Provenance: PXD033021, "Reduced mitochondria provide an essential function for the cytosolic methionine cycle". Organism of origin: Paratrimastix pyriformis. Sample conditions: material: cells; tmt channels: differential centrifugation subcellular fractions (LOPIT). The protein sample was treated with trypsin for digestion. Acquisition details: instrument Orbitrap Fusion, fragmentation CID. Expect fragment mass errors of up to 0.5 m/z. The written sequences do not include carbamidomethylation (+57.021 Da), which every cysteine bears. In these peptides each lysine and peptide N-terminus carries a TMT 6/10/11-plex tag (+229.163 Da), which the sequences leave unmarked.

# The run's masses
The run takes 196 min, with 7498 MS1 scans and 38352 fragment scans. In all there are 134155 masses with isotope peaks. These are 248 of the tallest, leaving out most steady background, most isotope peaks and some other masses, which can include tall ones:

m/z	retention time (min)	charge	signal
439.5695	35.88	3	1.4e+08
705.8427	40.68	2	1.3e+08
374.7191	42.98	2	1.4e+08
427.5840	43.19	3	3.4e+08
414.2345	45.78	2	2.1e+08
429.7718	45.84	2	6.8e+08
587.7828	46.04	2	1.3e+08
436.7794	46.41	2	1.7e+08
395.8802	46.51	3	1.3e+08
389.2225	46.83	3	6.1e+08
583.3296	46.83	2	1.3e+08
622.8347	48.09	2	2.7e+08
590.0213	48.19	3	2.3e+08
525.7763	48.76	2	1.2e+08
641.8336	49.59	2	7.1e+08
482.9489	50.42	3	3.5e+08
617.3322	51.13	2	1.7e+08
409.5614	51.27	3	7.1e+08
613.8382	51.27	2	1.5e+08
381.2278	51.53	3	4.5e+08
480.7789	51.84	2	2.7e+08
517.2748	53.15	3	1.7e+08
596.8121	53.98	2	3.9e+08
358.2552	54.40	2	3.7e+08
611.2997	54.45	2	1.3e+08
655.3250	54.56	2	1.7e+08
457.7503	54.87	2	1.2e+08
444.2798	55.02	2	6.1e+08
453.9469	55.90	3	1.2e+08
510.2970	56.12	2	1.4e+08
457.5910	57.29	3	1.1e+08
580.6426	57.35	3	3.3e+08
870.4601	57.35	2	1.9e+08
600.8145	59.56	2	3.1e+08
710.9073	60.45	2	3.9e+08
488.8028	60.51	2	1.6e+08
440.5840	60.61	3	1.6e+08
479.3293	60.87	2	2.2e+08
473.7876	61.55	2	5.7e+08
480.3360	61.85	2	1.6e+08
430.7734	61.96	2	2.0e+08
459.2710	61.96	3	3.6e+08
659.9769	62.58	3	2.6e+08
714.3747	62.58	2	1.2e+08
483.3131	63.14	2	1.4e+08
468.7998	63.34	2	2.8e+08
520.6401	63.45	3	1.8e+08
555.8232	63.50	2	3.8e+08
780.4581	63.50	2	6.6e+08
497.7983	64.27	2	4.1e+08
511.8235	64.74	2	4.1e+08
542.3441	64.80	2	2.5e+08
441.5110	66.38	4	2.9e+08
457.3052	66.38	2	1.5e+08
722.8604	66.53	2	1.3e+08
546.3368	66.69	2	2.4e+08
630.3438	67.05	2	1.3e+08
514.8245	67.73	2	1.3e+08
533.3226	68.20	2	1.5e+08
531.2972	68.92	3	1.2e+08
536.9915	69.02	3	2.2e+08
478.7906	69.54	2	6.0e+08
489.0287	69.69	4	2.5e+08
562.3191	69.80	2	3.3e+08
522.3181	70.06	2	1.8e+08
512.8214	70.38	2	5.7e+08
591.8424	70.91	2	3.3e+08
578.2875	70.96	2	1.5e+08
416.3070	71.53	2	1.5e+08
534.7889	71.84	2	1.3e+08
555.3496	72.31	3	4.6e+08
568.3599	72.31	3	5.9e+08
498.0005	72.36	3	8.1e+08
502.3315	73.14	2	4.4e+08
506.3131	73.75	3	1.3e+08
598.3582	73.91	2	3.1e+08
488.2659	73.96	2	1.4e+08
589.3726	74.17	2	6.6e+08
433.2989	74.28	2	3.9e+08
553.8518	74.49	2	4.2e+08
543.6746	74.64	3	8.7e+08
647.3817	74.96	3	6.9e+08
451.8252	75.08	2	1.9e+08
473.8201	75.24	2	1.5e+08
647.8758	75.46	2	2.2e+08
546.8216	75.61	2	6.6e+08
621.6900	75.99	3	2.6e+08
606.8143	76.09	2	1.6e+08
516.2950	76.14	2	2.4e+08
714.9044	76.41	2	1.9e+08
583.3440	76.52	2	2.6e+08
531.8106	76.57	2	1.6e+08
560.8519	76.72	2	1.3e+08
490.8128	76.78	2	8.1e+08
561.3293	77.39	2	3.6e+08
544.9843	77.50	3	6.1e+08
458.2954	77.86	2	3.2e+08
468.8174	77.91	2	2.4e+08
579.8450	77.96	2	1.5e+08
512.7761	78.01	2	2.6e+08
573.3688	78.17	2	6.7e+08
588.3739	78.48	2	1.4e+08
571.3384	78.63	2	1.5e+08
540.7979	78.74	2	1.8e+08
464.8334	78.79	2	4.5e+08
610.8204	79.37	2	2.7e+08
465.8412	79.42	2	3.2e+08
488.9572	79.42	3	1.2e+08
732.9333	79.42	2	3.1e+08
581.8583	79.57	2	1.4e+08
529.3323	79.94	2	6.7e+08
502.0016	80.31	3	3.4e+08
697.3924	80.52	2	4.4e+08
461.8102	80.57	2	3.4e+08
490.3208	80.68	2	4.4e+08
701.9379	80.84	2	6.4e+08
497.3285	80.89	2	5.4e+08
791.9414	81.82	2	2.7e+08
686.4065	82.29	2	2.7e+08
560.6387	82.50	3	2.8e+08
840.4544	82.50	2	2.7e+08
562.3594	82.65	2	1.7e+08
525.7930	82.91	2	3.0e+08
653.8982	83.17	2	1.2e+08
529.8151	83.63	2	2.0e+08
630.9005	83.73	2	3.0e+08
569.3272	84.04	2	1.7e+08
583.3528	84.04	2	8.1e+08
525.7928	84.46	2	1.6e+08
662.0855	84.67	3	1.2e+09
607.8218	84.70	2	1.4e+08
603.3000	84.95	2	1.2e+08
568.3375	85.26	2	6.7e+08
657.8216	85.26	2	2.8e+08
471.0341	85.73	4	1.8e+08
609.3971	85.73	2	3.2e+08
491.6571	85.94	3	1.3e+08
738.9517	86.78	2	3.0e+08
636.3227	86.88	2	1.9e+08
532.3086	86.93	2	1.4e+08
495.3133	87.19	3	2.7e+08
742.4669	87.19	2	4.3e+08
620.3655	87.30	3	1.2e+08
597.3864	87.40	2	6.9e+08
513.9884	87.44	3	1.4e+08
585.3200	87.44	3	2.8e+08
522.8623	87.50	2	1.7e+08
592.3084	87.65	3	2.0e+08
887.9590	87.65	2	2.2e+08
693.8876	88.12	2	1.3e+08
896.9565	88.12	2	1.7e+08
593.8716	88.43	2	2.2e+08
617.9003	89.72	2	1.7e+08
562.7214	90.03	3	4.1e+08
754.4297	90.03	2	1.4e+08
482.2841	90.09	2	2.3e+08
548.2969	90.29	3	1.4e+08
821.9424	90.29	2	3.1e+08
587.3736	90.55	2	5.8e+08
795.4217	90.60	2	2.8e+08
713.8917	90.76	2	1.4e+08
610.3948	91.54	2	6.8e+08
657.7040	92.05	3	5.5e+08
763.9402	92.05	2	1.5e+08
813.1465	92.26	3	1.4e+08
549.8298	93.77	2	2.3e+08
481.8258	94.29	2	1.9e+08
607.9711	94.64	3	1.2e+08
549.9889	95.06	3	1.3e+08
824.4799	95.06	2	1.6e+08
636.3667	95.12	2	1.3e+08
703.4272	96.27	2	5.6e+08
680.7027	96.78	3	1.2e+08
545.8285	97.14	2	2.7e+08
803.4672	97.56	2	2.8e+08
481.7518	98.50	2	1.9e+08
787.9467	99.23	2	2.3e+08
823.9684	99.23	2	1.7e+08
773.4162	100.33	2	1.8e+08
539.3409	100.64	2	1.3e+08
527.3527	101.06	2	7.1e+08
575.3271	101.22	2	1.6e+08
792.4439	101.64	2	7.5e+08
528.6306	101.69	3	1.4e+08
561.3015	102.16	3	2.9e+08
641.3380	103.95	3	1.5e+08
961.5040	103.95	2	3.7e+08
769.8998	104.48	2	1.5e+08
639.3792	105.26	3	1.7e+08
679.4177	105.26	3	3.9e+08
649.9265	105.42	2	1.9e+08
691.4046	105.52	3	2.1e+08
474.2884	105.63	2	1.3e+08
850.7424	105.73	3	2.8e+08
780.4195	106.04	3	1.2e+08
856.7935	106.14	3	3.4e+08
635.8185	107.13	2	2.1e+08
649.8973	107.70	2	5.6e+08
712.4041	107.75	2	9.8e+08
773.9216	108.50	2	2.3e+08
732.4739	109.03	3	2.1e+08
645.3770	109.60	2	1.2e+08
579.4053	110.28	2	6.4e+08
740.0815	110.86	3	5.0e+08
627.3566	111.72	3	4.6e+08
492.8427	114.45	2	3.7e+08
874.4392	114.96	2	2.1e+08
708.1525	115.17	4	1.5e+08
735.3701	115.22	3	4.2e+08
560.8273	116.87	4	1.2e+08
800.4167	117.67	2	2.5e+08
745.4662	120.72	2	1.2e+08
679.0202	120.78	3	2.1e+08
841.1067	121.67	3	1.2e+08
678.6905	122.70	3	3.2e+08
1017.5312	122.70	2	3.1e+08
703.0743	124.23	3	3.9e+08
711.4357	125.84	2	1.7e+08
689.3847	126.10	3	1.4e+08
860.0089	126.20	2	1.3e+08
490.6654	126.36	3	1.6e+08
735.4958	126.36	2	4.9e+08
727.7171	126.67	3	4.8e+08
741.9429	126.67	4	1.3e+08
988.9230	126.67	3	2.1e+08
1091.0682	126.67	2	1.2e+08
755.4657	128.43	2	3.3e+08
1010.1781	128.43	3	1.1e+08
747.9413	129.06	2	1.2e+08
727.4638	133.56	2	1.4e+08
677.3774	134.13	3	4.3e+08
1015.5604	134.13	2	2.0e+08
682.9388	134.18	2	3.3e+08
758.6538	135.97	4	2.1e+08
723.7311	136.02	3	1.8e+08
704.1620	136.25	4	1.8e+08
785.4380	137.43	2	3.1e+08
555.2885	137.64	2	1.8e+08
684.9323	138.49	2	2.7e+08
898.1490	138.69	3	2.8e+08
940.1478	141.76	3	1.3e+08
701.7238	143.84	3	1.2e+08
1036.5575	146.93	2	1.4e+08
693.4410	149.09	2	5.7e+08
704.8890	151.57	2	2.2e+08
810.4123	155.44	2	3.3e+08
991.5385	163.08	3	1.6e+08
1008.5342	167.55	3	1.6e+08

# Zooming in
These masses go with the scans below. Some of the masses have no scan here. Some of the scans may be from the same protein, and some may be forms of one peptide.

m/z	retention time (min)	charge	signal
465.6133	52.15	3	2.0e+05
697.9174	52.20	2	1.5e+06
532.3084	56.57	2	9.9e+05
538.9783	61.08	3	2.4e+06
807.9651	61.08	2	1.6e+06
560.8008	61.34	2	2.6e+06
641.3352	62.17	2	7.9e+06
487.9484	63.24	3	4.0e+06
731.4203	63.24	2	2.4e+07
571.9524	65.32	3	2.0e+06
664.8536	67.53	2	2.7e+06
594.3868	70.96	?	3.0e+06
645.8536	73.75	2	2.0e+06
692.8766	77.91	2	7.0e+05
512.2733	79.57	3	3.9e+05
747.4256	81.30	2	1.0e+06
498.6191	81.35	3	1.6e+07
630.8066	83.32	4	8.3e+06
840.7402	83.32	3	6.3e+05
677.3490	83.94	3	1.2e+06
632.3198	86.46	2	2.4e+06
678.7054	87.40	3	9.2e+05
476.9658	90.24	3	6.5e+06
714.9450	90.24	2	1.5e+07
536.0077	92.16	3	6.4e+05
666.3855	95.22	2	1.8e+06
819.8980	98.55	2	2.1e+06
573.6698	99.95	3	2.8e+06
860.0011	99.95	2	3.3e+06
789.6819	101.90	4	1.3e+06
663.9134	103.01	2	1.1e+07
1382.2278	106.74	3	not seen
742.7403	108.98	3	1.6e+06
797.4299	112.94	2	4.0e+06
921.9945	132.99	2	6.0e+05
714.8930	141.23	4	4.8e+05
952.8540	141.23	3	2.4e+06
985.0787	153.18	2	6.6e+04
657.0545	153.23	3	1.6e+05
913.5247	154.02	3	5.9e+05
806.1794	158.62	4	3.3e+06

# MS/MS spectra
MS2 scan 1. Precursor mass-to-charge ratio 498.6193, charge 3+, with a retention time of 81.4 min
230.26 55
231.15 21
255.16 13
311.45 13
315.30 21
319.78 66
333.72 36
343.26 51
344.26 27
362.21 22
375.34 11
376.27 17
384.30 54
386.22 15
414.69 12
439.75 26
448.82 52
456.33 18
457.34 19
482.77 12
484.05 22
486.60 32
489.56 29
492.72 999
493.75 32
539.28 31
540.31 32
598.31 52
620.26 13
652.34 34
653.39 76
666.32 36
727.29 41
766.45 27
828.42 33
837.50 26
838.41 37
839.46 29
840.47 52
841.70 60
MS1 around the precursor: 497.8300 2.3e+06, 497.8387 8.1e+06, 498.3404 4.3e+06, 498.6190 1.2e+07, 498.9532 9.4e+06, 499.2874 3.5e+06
Sequence: IWHTEVLNPR
Reliability: 99%
Protein: Hercynylcysteine sulfoxide lyase (PAPYR_1008, A0ABQ8UU57)
Peak labels:
315.30: a1
333.72: b3++
343.26: b1
448.82: b5++
492.72: parent-H2O+++
598.31: y5
666.32: b3
727.29: y6
828.42: y7

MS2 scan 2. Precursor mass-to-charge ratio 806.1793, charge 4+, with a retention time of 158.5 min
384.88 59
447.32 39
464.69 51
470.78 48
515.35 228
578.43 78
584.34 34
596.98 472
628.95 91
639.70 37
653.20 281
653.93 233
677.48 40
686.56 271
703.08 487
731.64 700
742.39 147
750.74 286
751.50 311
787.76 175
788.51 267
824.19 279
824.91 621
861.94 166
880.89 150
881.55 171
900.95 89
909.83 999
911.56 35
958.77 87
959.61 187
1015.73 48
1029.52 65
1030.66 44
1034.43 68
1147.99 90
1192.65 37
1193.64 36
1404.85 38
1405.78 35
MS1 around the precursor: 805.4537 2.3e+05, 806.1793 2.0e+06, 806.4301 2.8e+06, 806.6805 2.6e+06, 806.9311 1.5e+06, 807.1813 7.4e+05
Sequence: unassigned

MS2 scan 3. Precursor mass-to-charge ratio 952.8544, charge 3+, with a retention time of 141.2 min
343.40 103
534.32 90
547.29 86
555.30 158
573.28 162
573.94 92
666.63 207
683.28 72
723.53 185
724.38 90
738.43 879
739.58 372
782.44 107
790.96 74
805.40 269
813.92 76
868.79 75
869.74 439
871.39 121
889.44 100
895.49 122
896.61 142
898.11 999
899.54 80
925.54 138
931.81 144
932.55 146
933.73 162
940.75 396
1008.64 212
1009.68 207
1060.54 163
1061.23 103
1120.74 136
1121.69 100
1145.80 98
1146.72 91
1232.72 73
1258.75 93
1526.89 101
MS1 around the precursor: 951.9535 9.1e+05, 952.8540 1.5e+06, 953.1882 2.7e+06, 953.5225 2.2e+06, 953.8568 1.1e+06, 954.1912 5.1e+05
Sequence: LPDQVIIHWNYQGIPDGFGTK
Reliability: 99%
Protein: DUF1648 domain-containing protein (PAPYR_7322, A0ABQ8UGH6)
Peak labels:
534.32: y3
555.30: b3
573.28: b8++
666.63: b9++
683.28: b4
723.53: b10++
738.43: y5
739.58: y5 M+1
782.44: b5
805.40: b11++
868.79: b12++
895.49: b6
932.55: y7-H2O
1008.64: b7
1060.54: b16++
1120.74: y9
1121.69: y9 M+1
1145.80: b8

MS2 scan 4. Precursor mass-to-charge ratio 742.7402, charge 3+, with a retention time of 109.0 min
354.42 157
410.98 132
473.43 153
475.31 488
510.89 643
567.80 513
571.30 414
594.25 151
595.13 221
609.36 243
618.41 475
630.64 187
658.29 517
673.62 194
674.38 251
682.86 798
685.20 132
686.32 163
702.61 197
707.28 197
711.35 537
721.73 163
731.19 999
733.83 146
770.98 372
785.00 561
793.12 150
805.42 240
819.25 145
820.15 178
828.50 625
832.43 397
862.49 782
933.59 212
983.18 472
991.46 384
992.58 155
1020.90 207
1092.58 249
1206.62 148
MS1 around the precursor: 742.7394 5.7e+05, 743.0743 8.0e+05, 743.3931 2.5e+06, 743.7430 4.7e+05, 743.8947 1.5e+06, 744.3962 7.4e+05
Sequence: NHLLLEANTEGFSPLVSR
Reliability: 99%
Protein: Spindle pole body protein - Sad1p (PAPYR_6251, A0ABQ8UN08)
Peak labels:
354.42: b4++
410.98: b5++
475.31: b6++
510.89: b7++
567.80: b8++
571.30: y5
594.25: b3
609.36: b9-H2O++
618.41: b9++
658.29: y6
682.86: b10++
702.61: b11-H2O++
707.28: b4
711.35: b11++
785.00: b12++
805.42: y7
828.50: b13++
862.49: y8
933.59: b15++
983.18: b16++
991.46: y9
992.58: y9 M+1
1092.58: y10
1206.62: y11

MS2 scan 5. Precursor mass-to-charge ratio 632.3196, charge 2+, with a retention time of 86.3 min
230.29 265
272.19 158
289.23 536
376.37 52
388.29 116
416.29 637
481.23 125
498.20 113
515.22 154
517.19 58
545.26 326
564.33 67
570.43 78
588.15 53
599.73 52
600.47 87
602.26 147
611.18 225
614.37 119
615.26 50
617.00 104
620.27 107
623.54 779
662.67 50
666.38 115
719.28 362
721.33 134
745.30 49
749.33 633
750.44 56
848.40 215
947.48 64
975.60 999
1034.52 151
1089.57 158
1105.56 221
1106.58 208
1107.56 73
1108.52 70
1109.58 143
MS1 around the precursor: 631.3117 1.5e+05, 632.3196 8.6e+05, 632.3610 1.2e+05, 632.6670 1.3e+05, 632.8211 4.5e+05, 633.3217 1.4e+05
Sequence: WEGFPENR
Reliability: 99%
Protein: CBM20 domain-containing protein (PAPYR_3249, A0ABQ8URA9)
Peak labels:
272.19: y2-NH3
289.23: y2
388.29: a1
416.29: b1
498.20: y4-NH3
515.22: y4
517.19: a2
545.26: b2
602.26: b3
623.54: parent-H2O++
719.28: y6
749.33: b4
750.44: b4 M+1
848.40: y7
947.48: a6
975.60: b6
1089.57: b7

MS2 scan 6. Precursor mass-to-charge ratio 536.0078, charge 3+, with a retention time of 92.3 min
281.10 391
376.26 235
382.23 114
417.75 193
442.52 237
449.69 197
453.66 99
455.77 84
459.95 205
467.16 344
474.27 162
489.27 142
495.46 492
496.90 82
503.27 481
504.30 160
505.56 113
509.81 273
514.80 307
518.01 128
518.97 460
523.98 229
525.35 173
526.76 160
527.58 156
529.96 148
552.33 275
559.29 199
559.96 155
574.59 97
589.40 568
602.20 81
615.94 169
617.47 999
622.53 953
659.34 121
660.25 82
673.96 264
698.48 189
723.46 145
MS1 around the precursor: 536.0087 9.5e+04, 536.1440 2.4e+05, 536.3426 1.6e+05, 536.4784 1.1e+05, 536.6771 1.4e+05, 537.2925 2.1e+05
Sequence: VEPAHALAVLK
Reliability: 80%
Protein: Uncharacterized protein (PAPYR_1288, A0ABQ8UX21), if the peptide is right
Peak labels:
376.26: y1
382.23: b5++
417.75: b6++
474.27: b7++
489.27: y2
509.81: b8++
559.29: b9++
615.94: b10++
659.34: y4

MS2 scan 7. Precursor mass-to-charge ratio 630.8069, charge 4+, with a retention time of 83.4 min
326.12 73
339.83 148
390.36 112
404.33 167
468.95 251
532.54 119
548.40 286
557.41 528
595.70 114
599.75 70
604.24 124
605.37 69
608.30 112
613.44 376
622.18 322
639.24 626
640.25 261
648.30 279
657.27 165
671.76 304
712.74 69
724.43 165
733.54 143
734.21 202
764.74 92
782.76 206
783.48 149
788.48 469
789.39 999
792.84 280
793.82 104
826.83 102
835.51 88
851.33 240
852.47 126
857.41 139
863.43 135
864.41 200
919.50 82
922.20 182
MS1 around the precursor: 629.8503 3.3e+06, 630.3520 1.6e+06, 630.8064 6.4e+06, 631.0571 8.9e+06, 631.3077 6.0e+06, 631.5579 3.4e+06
Sequence: RYEEECESKPDMWFR
Reliability: 99%
Protein: Hercynylcysteine sulfoxide lyase (PAPYR_1008, A0ABQ8UU57)
Peak labels:
339.83: b3++
404.33: b4++
468.95: b5++
557.41: b9+++
613.44: b7++
639.24: y4
640.25: y4 M+1
657.27: b8++
671.76: b12+++
789.39: b4-H2O
792.84: y10++
835.51: b9++
851.33: y6
852.47: y6 M+1
857.41: y11++
919.50: b5-NH3
922.20: y12++

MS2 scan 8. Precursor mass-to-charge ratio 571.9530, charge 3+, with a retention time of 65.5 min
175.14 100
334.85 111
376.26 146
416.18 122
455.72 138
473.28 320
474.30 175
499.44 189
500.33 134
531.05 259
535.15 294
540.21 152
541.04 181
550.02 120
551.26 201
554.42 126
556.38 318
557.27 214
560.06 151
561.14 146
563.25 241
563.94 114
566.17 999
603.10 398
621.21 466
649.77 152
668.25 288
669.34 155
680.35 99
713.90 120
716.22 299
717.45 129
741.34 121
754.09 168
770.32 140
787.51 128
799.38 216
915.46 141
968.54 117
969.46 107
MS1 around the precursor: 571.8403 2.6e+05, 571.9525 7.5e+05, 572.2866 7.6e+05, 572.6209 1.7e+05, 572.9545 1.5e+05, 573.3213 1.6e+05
Sequence: DEEIAQMHDQIR
Reliability: 99%
Protein: Cilia- and flagella-associated protein 57 (PAPYR_4315, A0ABQ8UQG6)
Peak labels:
175.14: y1
334.85: y5++
416.18: y3
531.05: y4
556.38: y9++
566.17: parent-H2O+++
603.10: b3
621.21: y10++
649.77: b9++
668.25: y5
669.34: y5 M+1
713.90: b10++
716.22: b4
770.32: b11++
787.51: b5
799.38: y6
915.46: b6

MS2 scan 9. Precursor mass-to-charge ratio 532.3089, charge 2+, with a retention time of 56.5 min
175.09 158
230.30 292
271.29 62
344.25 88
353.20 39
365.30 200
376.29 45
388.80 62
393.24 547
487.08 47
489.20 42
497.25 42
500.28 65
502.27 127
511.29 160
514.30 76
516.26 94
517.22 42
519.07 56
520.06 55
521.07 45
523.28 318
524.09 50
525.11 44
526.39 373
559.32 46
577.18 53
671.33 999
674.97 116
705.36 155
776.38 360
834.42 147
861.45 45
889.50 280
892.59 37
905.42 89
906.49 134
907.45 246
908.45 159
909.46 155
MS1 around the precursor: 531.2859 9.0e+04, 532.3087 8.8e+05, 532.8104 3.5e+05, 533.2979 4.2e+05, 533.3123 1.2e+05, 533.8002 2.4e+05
Sequence: YPSQALR
Reliability: 80%
Protein: Programmed cell death protein 2 C-terminal domain-containing protein (PAPYR_12490, A0ABQ8U1T6), if the peptide is right
Peak labels:
175.09: y1
271.29: y2-NH3
365.30: a1
393.24: b1
523.28: parent-H2O++
559.32: b3-H2O
577.18: b3
671.33: y6
705.36: b4
776.38: b5
861.45: a6
889.50: b6

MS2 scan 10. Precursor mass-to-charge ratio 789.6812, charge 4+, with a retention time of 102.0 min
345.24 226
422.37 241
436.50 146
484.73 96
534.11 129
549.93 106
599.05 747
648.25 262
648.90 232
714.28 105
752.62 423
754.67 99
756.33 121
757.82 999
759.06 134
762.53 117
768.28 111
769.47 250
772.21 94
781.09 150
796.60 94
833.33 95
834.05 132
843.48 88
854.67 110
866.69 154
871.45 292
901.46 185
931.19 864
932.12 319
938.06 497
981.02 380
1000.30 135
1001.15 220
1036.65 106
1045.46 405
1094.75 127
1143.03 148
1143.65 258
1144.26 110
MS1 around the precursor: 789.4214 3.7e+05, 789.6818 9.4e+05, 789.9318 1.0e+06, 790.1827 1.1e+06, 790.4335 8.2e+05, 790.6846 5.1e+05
Sequence: EREGAVPVEVPVRPPIANDDQVVDAVR
Reliability: 90%
Protein: Hercynylcysteine sulfoxide lyase (PAPYR_1008, A0ABQ8UU57)
Peak labels:
345.24: y3
436.50: b6++
484.73: b7++
599.05: b9++
714.28: b18+++
752.62: b19+++
762.53: y21+++
769.47: y7-NH3
772.21: b5
833.33: y15++
843.48: a6
866.69: b22+++
871.45: b6
901.46: y8
931.19: y17++
938.06: b24+++
981.02: y18++
1045.46: y19++
1094.75: y20++
1143.03: y21++

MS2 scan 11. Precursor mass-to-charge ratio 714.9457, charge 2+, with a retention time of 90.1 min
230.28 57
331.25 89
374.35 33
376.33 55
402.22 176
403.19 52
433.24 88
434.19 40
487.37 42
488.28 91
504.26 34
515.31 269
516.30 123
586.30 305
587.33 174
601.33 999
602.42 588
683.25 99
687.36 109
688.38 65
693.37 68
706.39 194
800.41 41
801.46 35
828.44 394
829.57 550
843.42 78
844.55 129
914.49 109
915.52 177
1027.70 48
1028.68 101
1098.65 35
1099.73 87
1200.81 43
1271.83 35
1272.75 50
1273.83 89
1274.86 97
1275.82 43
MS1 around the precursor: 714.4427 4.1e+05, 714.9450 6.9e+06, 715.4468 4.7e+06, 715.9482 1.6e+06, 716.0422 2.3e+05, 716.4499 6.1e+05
Sequence: TALAEIPAGK
Reliability: 99%
Protein: Hercynylcysteine sulfoxide lyase (PAPYR_1008, A0ABQ8UU57)
Peak labels:
331.25: b1
374.35: a2
376.33: y1
402.22: b2
403.19: b2 M+1
433.24: y2
504.26: y3
515.31: b3
516.30: b3 M+1
586.30: b4
601.33: y4
687.36: a5
800.41: a6
828.44: b6
843.42: y6
914.49: y7
1027.70: y8
1098.65: y9

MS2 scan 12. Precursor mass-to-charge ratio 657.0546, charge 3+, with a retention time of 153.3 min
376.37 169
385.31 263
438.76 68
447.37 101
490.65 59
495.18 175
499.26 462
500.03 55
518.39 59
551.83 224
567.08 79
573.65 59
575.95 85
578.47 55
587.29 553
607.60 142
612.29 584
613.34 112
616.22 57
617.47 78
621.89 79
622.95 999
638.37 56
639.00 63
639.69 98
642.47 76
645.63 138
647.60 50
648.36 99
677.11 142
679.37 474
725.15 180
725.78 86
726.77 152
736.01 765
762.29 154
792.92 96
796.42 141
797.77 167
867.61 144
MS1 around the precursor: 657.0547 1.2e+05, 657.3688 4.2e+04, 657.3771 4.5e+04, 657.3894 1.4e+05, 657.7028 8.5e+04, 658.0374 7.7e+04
Sequence: MVSNSQLLAALINPIR
Reliability: 90%
Protein: RanBP2-type domain-containing protein (PAPYR_6827, A0ABQ8UK69)
Peak labels:
385.31: y3
490.65: y9++
499.26: y4
551.83: b8++
578.47: b9-H2O++
587.29: b9++
612.29: y5
613.34: y5 M+1
622.95: b10++
679.37: b11++
736.01: b12++
792.92: b13++
796.42: y7
867.61: y8

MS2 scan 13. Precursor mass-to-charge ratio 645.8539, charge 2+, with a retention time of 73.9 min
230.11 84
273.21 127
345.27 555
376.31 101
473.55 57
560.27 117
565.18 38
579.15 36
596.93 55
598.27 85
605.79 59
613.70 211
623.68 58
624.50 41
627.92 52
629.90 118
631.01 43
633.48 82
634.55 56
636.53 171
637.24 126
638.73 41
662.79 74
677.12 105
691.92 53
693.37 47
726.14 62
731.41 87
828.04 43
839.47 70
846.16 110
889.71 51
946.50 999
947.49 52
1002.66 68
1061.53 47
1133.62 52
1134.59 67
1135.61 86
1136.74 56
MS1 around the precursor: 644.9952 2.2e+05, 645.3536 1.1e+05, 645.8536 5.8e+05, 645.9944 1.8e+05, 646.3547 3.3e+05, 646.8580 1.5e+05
Sequence: DPGVQLYGGR
Reliability: 98%
Protein: U-box domain-containing protein (PAPYR_1326, A0ABQ8USN4)
Peak labels:
345.27: b1
565.18: y5
598.27: b4
693.37: y6
839.47: b6
946.50: y9
947.49: y9 M+1
1002.66: b7

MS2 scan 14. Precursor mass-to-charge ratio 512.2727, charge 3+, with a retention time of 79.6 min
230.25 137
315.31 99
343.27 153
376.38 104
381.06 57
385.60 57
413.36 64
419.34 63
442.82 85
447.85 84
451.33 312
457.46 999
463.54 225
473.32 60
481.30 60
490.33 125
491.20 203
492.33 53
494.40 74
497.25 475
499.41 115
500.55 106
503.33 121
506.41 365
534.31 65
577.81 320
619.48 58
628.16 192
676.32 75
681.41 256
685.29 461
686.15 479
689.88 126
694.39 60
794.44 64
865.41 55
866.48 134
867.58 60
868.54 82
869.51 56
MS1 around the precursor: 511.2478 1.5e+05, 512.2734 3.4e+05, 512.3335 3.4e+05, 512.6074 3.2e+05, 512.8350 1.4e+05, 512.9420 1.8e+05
Sequence: no reliable match

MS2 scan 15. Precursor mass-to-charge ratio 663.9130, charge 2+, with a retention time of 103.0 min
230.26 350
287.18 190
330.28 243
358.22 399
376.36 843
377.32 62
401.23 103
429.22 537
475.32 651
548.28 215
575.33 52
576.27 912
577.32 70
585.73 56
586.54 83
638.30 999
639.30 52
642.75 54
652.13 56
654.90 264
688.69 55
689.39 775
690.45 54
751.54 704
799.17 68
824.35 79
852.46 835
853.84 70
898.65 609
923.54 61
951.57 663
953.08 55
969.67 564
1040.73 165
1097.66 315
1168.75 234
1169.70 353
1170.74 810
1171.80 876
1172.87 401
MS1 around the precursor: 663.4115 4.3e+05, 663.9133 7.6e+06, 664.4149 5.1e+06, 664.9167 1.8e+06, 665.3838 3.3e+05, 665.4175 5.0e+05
Sequence: GAAFLYVK
Reliability: 99%
Protein: Hercynylcysteine sulfoxide lyase (PAPYR_1008, A0ABQ8UU57)
Peak labels:
287.18: b1
330.28: a2
358.22: b2
376.36: y1 or y4++
401.23: a3
429.22: b3
475.32: y2
548.28: a4
576.27: b4
577.32: b4 M+1
638.30: y3
639.30: y3 M+1
654.90: parent-H2O++
689.39: b5
690.45: b5 M+1
751.54: y4
852.46: b6
898.65: y5
923.54: a7
951.57: b7
969.67: y6
1040.73: y7

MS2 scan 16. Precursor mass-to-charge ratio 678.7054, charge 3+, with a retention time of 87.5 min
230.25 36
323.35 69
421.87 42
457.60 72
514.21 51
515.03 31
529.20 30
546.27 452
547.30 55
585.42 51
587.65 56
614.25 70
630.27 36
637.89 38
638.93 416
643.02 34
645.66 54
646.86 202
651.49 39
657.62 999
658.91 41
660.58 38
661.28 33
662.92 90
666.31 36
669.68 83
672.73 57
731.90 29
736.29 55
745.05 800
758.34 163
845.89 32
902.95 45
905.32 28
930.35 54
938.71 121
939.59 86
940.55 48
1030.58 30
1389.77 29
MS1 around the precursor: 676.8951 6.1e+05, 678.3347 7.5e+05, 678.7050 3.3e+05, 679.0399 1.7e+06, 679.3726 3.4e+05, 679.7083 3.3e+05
Sequence: NSDPDFVGVNDLKR
Reliability: 99%
Protein: CBM20 domain-containing protein (PAPYR_3249, A0ABQ8URA9)
Peak labels:
323.35: y3++
529.20: b3-NH3
546.27: b3
547.30: b3 M+1
637.89: b10++
638.93: y9++
645.66: y3
672.73: parent-H2O+++
745.05: y11++
758.34: b5
845.89: y13++
905.32: b6
930.35: b13++
1030.58: y7
1389.77: b11

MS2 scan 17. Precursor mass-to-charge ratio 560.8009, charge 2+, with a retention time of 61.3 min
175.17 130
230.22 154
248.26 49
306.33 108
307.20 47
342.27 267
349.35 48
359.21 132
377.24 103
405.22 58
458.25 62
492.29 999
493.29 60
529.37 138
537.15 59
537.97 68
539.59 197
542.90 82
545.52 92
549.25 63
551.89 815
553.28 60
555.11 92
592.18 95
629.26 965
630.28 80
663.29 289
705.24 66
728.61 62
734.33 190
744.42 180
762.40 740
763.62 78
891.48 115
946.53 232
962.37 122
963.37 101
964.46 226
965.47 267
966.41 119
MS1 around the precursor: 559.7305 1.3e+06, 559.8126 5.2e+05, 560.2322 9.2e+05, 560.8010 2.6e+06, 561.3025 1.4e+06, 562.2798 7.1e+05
Sequence: FDGNVPSR
Reliability: 90%
Protein: F-box domain-containing protein (PAPYR_6059, A0ABQ8UL77)
Peak labels:
175.17: y1
306.33: y6-H2O++
342.27: y3-NH3
349.35: a1
359.21: y3
377.24: b1
458.25: y4
492.29: b2
493.29: b2 M+1
549.25: b3
551.89: parent-H2O++
629.26: y6
630.28: y6 M+1
663.29: b4
744.42: y7 or b5-H2O
762.40: b5
946.53: b7

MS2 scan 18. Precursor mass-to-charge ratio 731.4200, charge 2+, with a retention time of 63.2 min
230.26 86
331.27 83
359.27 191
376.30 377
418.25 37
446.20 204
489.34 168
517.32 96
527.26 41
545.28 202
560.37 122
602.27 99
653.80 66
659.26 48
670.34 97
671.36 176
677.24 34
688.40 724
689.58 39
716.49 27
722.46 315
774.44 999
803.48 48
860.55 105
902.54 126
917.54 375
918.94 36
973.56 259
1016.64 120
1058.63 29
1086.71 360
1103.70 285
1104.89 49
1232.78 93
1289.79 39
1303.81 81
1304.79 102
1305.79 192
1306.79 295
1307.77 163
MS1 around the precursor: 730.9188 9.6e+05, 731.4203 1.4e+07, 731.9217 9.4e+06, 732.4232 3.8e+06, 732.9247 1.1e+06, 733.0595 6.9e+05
Sequence: ESVGGDQAIK
Reliability: 99%
Protein: Hercynylcysteine sulfoxide lyase (PAPYR_1008, A0ABQ8UU57)
Peak labels:
331.27: a1
359.27: b1
376.30: y1
418.25: a2
446.20: b2
489.34: y2
517.32: a3
527.26: b3-H2O
545.28: b3
560.37: y3
602.27: b4
659.26: b5
688.40: y4
689.58: y4 M+1
722.46: parent-H2O++
774.44: b6
803.48: y5
860.55: y6
902.54: b7
917.54: y7
973.56: b8
1016.64: y8
1058.63: a9
1086.71: b9
1103.70: y9
1104.89: y9 M+1

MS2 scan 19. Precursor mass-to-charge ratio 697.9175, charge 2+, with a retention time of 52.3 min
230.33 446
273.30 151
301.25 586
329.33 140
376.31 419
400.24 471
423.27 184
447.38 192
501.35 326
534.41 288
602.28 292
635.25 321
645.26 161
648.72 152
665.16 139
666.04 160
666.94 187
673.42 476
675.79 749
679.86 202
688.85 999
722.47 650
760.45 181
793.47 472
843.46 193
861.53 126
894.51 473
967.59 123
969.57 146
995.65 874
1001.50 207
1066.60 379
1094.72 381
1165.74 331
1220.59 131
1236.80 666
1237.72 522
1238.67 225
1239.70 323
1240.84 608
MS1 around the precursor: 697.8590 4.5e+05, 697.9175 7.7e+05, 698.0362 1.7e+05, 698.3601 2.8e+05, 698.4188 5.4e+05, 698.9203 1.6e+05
Sequence: AVTTASTSAK
Reliability: 99%
Protein: DUF1648 domain-containing protein (PAPYR_7322, A0ABQ8UGH6)
Peak labels:
273.30: a1
301.25: b1
376.31: y1
400.24: b2
447.38: y2
501.35: b3
534.41: y3
602.28: b4
635.25: y4
673.42: b5
688.85: parent-H2O++
722.47: y5
760.45: b6
793.47: y6
843.46: b7-H2O
861.53: b7
894.51: y7
995.65: y8
1001.50: b9-H2O
1094.72: y9

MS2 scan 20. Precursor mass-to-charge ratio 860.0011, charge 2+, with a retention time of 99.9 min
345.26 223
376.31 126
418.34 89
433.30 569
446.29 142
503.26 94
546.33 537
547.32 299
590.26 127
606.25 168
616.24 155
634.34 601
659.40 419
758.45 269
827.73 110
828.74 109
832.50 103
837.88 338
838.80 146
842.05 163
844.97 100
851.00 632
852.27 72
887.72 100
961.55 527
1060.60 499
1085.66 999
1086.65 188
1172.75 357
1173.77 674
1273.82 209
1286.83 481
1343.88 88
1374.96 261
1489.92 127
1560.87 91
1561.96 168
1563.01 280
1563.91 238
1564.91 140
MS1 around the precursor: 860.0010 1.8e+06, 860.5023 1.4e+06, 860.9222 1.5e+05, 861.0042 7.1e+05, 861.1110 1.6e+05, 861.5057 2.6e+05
Sequence: DTTSPTEVIIGK
Reliability: 99%
Protein: Uncharacterized protein (PAPYR_5278, A0ABQ8UHR1)
Peak labels:
345.26: b1
376.31: y1
418.34: a2
433.30: y2
446.29: b2
546.33: y3
547.32: b3
616.24: b4-H2O
634.34: b4
659.40: y4
758.45: y5
832.50: b6
851.00: parent-H2O++
887.72: y6
961.55: b7
1060.60: b8
1085.66: y8
1086.65: y8 M+1
1172.75: y9
1173.77: b9
1273.82: y10
1286.83: b10
1343.88: b11
1374.96: y11

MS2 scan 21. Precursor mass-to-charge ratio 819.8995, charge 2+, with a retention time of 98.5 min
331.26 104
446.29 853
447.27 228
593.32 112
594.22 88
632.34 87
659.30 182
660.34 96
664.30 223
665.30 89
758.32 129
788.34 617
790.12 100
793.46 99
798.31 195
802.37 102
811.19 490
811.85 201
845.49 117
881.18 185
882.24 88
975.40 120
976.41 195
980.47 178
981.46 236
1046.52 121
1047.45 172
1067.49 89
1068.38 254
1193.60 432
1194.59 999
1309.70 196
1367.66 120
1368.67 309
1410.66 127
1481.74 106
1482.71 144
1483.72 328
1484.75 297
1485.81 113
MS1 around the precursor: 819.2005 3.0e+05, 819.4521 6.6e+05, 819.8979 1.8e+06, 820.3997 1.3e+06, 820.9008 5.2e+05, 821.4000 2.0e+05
Sequence: unidentified

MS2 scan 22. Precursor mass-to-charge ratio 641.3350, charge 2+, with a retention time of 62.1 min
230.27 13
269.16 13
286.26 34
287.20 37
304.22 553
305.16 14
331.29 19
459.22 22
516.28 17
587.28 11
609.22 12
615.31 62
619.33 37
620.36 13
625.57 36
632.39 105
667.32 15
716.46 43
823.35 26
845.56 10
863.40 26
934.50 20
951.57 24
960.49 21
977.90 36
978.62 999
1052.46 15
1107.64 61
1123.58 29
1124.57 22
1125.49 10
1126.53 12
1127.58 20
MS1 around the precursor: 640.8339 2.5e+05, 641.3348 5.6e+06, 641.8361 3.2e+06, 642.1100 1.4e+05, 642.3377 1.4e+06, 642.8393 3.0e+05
Sequence: TQGVTFDER
Reliability: 99%
Protein: CBM20 domain-containing protein (PAPYR_3249, A0ABQ8URA9)
Peak labels:
286.26: y2-H2O
287.20: y2-NH3
304.22: y2
331.29: b1
459.22: b2
615.31: b4
632.39: parent-H2O++
716.46: b5
823.35: y7
863.40: b6
934.50: y8-NH3
951.57: y8
960.49: b7-H2O
978.62: b7
1107.64: b8

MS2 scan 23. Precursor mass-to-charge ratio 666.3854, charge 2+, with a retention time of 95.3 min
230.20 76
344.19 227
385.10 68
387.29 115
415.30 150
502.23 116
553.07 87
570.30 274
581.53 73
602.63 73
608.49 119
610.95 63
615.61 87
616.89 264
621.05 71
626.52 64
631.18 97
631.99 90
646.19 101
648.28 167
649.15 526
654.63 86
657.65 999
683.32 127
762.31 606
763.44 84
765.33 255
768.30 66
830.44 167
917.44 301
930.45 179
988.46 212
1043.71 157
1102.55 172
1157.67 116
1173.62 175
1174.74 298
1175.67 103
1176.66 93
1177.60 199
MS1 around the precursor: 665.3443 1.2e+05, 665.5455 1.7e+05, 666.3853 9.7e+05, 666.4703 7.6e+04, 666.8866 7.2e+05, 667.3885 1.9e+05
Sequence: NASFLPAINR
Reliability: 99%
Protein: Protein-serine/threonine phosphatase (PAPYR_11856, A0ABQ8U5L6)
Peak labels:
344.19: b1
385.10: y3-NH3
387.29: a2
415.30: b2
502.23: b3
570.30: y5
631.18: b4-H2O
649.15: b4
657.65: parent-H2O++
683.32: y6
762.31: b5
763.44: b5 M+1
830.44: y7
917.44: y8
930.45: b7
988.46: y9
1043.71: b8
1157.67: b9

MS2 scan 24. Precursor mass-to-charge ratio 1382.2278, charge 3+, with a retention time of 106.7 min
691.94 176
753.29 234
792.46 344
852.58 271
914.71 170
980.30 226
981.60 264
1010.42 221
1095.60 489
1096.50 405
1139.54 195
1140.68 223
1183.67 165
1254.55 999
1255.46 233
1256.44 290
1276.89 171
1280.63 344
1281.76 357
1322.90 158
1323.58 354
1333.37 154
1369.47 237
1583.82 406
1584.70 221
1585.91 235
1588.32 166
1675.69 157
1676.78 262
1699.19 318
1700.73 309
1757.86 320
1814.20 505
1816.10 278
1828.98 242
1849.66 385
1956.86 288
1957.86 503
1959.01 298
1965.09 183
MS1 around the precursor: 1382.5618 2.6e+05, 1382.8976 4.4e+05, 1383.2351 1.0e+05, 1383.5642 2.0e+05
Sequence: GHEAEAGEEDEAEDEEPEFDDTDDGTDEGYLALCR
Reliability: 99%
Protein: Uncharacterized protein (PAPYR_5278, A0ABQ8UHR1)
Peak labels:
753.29: b5
792.46: b13++
852.58: y7
914.71: b15++
981.60: y8
1010.42: b8
1139.54: b9
1254.55: y11 or b10
1280.63: b21++
1281.76: y22++
1369.47: y12
1583.82: b13
1584.70: b13 M+1
1585.91: y14
1675.69: b29++
1700.73: y15
1814.20: b31++
1816.10: y16
1849.66: b32++
1956.86: b16

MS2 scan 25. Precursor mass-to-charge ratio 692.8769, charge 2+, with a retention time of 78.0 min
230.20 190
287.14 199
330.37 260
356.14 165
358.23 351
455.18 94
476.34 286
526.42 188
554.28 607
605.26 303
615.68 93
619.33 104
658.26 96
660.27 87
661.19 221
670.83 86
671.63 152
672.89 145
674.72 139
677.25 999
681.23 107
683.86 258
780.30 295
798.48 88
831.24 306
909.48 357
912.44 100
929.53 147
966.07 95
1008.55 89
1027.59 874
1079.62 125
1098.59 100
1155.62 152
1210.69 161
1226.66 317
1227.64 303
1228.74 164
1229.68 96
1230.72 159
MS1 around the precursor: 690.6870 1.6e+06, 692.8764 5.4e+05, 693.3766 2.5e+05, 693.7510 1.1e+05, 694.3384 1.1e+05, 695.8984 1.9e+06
Sequence: GAPVPEEVAMR
Reliability: 99%
Protein: Uncharacterized protein (PAPYR_7294, A0ABQ8UDC2)
Peak labels:
287.14: b1
330.37: a2
358.23: b2
455.18: b3
476.34: y4
526.42: a4
554.28: b4
605.26: y5
683.86: parent-H2O++
780.30: b6
831.24: y7
909.48: b7
912.44: y8-H2O
1008.55: b8
1027.59: y9
1079.62: b9
1098.59: y10
1210.69: b10

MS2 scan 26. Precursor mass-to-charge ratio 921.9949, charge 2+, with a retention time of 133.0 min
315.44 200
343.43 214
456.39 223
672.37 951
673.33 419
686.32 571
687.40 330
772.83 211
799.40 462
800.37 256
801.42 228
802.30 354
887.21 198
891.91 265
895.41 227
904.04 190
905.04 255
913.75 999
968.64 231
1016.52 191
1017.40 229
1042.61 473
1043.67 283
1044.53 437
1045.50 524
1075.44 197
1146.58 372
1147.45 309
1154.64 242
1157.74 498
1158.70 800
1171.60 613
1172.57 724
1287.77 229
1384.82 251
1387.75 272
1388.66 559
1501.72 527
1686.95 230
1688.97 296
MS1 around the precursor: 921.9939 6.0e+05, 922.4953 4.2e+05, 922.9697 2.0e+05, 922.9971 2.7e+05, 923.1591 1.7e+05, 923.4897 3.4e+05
Sequence: LLTDENELPEWVR
Reliability: 99%
Protein: Chromatin structure-remodeling complex subunit snf21 (PAPYR_6229, A0ABQ8UFR5)
Peak labels:
343.43: b1
456.39: b2
672.37: b4
673.33: b4 M+1
686.32: y5
687.40: y5 M+1
799.40: y6
800.37: y6 M+1
801.42: b5
1016.52: a7
1042.61: y8
1043.67: y8 M+1
1044.53: b7
1154.64: y9-NH3
1157.74: b8
1171.60: y9
1387.75: y11

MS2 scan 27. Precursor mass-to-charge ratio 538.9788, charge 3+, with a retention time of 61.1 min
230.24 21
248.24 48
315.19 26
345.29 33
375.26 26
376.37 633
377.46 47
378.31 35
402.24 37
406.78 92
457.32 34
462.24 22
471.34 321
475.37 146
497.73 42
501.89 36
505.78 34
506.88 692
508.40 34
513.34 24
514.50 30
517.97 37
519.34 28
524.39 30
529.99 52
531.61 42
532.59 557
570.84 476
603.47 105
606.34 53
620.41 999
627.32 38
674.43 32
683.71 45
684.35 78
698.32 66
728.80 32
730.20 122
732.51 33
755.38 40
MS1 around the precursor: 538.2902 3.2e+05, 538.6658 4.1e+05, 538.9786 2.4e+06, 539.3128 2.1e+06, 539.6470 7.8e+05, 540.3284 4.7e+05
Sequence: ATPGAAGGEAAGVK
Reliability: 99%
Protein: Spindle pole body protein - Sad1p (PAPYR_6251, A0ABQ8UN08)
Peak labels:
376.37: y1
377.46: y1 M+1
406.78: b8++
471.34: a3 or b9++
475.37: y2
506.88: b10++
532.59: y3
570.84: b12++
603.47: y4
620.41: b13++
627.32: b5
674.43: y5
698.32: b6
755.38: b7

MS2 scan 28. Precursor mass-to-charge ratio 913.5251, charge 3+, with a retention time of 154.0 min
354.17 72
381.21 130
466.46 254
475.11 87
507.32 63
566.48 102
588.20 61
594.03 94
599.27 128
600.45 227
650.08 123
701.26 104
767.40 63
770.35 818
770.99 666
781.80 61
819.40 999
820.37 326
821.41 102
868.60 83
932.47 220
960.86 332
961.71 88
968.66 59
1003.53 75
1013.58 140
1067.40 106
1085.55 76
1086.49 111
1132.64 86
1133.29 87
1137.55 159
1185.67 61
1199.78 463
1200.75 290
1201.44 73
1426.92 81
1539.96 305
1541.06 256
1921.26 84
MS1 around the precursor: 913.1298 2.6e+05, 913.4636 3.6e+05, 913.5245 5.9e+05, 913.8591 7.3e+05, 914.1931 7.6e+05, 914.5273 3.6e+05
Sequence: QQLPAFVGDLQLPVAIPQQPPPR
Reliability: 99%
Protein: Protein-serine/threonine phosphatase (PAPYR_11856, A0ABQ8U5L6)
Peak labels:
466.46: y4
507.32: b7++
599.27: b3
600.45: y11++
650.08: b10++
767.40: b5
770.35: b12++
819.40: y7
820.37: y7 M+1
868.60: b14++
932.47: y8
960.86: b16++
1003.53: y9
1013.58: b7
1085.55: y10-NH3
1137.55: b19++
1199.78: y11
1200.75: y11 M+1
1426.92: b11
1539.96: b12
1541.06: b12 M+1

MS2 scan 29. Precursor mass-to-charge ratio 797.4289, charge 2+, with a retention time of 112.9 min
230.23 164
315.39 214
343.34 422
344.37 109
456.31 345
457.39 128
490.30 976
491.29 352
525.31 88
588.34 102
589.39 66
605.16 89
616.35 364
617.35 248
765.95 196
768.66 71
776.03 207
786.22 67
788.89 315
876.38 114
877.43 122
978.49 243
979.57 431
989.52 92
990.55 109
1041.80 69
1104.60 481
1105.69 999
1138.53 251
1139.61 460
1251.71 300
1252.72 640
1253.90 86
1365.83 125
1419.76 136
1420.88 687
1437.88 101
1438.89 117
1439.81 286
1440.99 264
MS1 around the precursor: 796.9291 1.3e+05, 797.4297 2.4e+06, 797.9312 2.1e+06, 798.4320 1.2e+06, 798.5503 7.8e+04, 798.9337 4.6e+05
Sequence: IICPYLDTVDR
Reliability: 99%
Protein: Spindle pole body protein - Sad1p (PAPYR_6251, A0ABQ8UN08)
Peak labels:
315.39: a1
343.34: b1
456.31: b2
457.39: b2 M+1
490.30: y4
491.29: y4 M+1
588.34: a3
605.16: y5
616.35: b3
788.89: parent-H2O++
876.38: b5
978.49: y8
989.52: b6
1104.60: b7
1138.53: y9
1251.71: y10
1419.76: b10

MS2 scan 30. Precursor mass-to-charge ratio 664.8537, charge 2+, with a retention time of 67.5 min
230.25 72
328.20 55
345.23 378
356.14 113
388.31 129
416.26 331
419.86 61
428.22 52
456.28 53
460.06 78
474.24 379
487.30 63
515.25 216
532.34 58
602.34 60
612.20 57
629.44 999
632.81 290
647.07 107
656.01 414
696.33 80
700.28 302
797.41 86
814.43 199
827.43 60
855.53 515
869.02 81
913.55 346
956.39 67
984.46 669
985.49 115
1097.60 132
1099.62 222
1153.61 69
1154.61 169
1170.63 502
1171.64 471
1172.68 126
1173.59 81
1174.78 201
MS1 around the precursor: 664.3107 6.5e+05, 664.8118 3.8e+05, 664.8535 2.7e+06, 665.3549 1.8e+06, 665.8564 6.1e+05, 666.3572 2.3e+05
Sequence: GEVNPEELGR
Reliability: 99%
Protein: Uncharacterized protein (PAPYR_3152, A0ABQ8UT48)
Peak labels:
328.20: y3-NH3
345.23: y3
388.31: a2
416.26: b2
456.28: y4-H2O
474.24: y4
487.30: a3
515.25: b3
612.20: b4-NH3
629.44: b4
656.01: parent-H2O++
700.28: y6
797.41: y7-NH3
814.43: y7
827.43: a6
855.53: b6
913.55: y8
984.46: b7
985.49: b7 M+1
1097.60: b8
1154.61: b9

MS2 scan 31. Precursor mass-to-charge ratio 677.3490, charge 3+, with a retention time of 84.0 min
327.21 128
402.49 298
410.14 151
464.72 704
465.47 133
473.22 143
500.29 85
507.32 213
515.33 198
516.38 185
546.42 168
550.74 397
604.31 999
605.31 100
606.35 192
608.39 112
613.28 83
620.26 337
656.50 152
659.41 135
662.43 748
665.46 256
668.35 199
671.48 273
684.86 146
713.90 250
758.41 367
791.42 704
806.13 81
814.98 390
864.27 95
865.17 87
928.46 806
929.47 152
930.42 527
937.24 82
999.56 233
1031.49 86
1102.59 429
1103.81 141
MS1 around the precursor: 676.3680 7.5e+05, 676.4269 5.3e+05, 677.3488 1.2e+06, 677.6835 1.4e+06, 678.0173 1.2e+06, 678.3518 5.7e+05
Sequence: ATAMPNDTAHEFLVQR
Reliability: 99%
Protein: U-box domain-containing protein (PAPYR_1326, A0ABQ8USN4)
Peak labels:
464.72: y7++
473.22: b3
500.29: y8++
507.32: b8-H2O++
515.33: y4
550.74: y9++
604.31: b4
605.31: b4 M+1
608.39: y10++
620.26: b10++
656.50: y11-H2O++
662.43: y5
665.46: y11++
671.48: parent-H2O+++
684.86: b11++
713.90: y12++
758.41: b12++
791.42: y6
806.13: b13-H2O++ or y14-H2O++
814.98: y14++ or b13++
928.46: y7
929.47: y7 M+1
930.42: b7
999.56: y8
1031.49: b8
1102.59: b9

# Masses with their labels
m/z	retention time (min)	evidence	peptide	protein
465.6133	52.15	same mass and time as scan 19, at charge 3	AVTTASTSAK	DUF1648 domain-containing protein (A0ABQ8UGH6)
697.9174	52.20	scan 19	AVTTASTSAK	DUF1648 domain-containing protein (A0ABQ8UGH6)
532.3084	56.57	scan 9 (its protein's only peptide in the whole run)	YPSQALR (uncertain)	Programmed cell death protein 2 C-terminal domain-containing protein (A0ABQ8U1T6), if the peptide is right (rests on one peptide)
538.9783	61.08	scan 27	ATPGAAGGEAAGVK	Spindle pole body protein - Sad1p (A0ABQ8UN08)
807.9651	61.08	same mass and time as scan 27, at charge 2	ATPGAAGGEAAGVK	Spindle pole body protein - Sad1p (A0ABQ8UN08)
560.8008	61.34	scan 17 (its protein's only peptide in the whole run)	FDGNVPSR	F-box domain-containing protein (A0ABQ8UL77) (rests on one peptide)
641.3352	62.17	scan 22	TQGVTFDER	CBM20 domain-containing protein (A0ABQ8URA9)
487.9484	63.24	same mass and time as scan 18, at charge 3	ESVGGDQAIK	Hercynylcysteine sulfoxide lyase (A0ABQ8UU57)
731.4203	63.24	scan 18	ESVGGDQAIK	Hercynylcysteine sulfoxide lyase (A0ABQ8UU57)
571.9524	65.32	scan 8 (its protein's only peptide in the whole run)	DEEIAQMHDQIR	Cilia- and flagella-associated protein 57 (A0ABQ8UQG6) (rests on one peptide)
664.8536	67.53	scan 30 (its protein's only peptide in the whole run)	GEVNPEELGR	Uncharacterized protein (A0ABQ8UT48) (rests on one peptide)
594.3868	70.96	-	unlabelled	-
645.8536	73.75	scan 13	DPGVQLYGGR	U-box domain-containing protein (A0ABQ8USN4)
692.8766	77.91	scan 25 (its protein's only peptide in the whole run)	GAPVPEEVAMR	Uncharacterized protein (A0ABQ8UDC2) (rests on one peptide)
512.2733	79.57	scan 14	unlabelled	-
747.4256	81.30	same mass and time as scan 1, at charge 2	IWHTEVLNPR	Hercynylcysteine sulfoxide lyase (A0ABQ8UU57)
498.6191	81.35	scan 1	IWHTEVLNPR	Hercynylcysteine sulfoxide lyase (A0ABQ8UU57)
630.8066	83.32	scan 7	RYEEECESKPDMWFR	Hercynylcysteine sulfoxide lyase (A0ABQ8UU57)
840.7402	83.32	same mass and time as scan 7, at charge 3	RYEEECESKPDMWFR	Hercynylcysteine sulfoxide lyase (A0ABQ8UU57)
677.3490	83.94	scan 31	ATAMPNDTAHEFLVQR	U-box domain-containing protein (A0ABQ8USN4)
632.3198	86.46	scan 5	WEGFPENR	CBM20 domain-containing protein (A0ABQ8URA9)
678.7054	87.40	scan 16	NSDPDFVGVNDLKR	CBM20 domain-containing protein (A0ABQ8URA9)
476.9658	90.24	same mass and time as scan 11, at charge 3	TALAEIPAGK	Hercynylcysteine sulfoxide lyase (A0ABQ8UU57)
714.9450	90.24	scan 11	TALAEIPAGK	Hercynylcysteine sulfoxide lyase (A0ABQ8UU57)
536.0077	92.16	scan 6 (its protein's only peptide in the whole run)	VEPAHALAVLK (uncertain)	Uncharacterized protein (A0ABQ8UX21), if the peptide is right (rests on one peptide)
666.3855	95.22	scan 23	NASFLPAINR	Protein-serine/threonine phosphatase (A0ABQ8U5L6)
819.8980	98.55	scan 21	unlabelled	-
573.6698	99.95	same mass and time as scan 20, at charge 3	DTTSPTEVIIGK	Uncharacterized protein (A0ABQ8UHR1)
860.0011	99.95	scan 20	DTTSPTEVIIGK	Uncharacterized protein (A0ABQ8UHR1)
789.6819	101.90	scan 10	EREGAVPVEVPVRPPIANDDQVVDAVR	Hercynylcysteine sulfoxide lyase (A0ABQ8UU57)
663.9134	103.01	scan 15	GAAFLYVK	Hercynylcysteine sulfoxide lyase (A0ABQ8UU57)
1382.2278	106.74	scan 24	GHEAEAGEEDEAEDEEPEFDDTDDGTDEGYLALCR	Uncharacterized protein (A0ABQ8UHR1)
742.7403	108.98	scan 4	NHLLLEANTEGFSPLVSR	Spindle pole body protein - Sad1p (A0ABQ8UN08)
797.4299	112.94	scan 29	IICPYLDTVDR	Spindle pole body protein - Sad1p (A0ABQ8UN08)
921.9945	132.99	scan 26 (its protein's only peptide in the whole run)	LLTDENELPEWVR	Chromatin structure-remodeling complex subunit snf21 (A0ABQ8UFR5) (rests on one peptide)
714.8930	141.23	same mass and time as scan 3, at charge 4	LPDQVIIHWNYQGIPDGFGTK	DUF1648 domain-containing protein (A0ABQ8UGH6)
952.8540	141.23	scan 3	LPDQVIIHWNYQGIPDGFGTK	DUF1648 domain-containing protein (A0ABQ8UGH6)
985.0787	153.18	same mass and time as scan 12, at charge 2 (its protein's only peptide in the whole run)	MVSNSQLLAALINPIR	RanBP2-type domain-containing protein (A0ABQ8UK69) (rests on one peptide)
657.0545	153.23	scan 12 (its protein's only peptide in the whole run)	MVSNSQLLAALINPIR	RanBP2-type domain-containing protein (A0ABQ8UK69) (rests on one peptide)
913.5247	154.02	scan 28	QQLPAFVGDLQLPVAIPQQPPPR	Protein-serine/threonine phosphatase (A0ABQ8U5L6)
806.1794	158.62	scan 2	unlabelled	-

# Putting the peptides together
- Scans 1, 7, 10, 11, 15 and 18: 6 peptides of Hercynylcysteine sulfoxide lyase (PAPYR_1008, A0ABQ8UU57). These scans cover residues 43-57, 128-164, 235-242, 316-325 and 342-351 of its 431 residues.
- Scans 3 and 19: 2 peptides of DUF1648 domain-containing protein (PAPYR_7322, A0ABQ8UGH6). These scans cover residues 342-362 and 480-489 of its 491 residues.
- Scans 4, 27 and 29: 3 peptides of Spindle pole body protein - Sad1p (PAPYR_6251, A0ABQ8UN08). These scans cover residues 40-50, 188-205 and 277-290 of its 334 residues.
- Scans 5, 16 and 22: 3 peptides of CBM20 domain-containing protein (PAPYR_3249, A0ABQ8URA9). These scans cover residues 96-103, 201-214 and 331-339 of its 355 residues.
- Scans 13 and 31: 2 peptides of U-box domain-containing protein (PAPYR_1326, A0ABQ8USN4). These scans cover residues 750-765 and 857-866 of its 1086 residues.
- Scans 20 and 24: 2 peptides of Uncharacterized protein (PAPYR_5278, A0ABQ8UHR1). These scans cover residues 15-26 and 552-586 of its 634 residues.
- Scans 23 and 28: 2 peptides of Protein-serine/threonine phosphatase (PAPYR_11856, A0ABQ8U5L6). These scans cover residues 38-47 and 300-322 of its 1244 residues.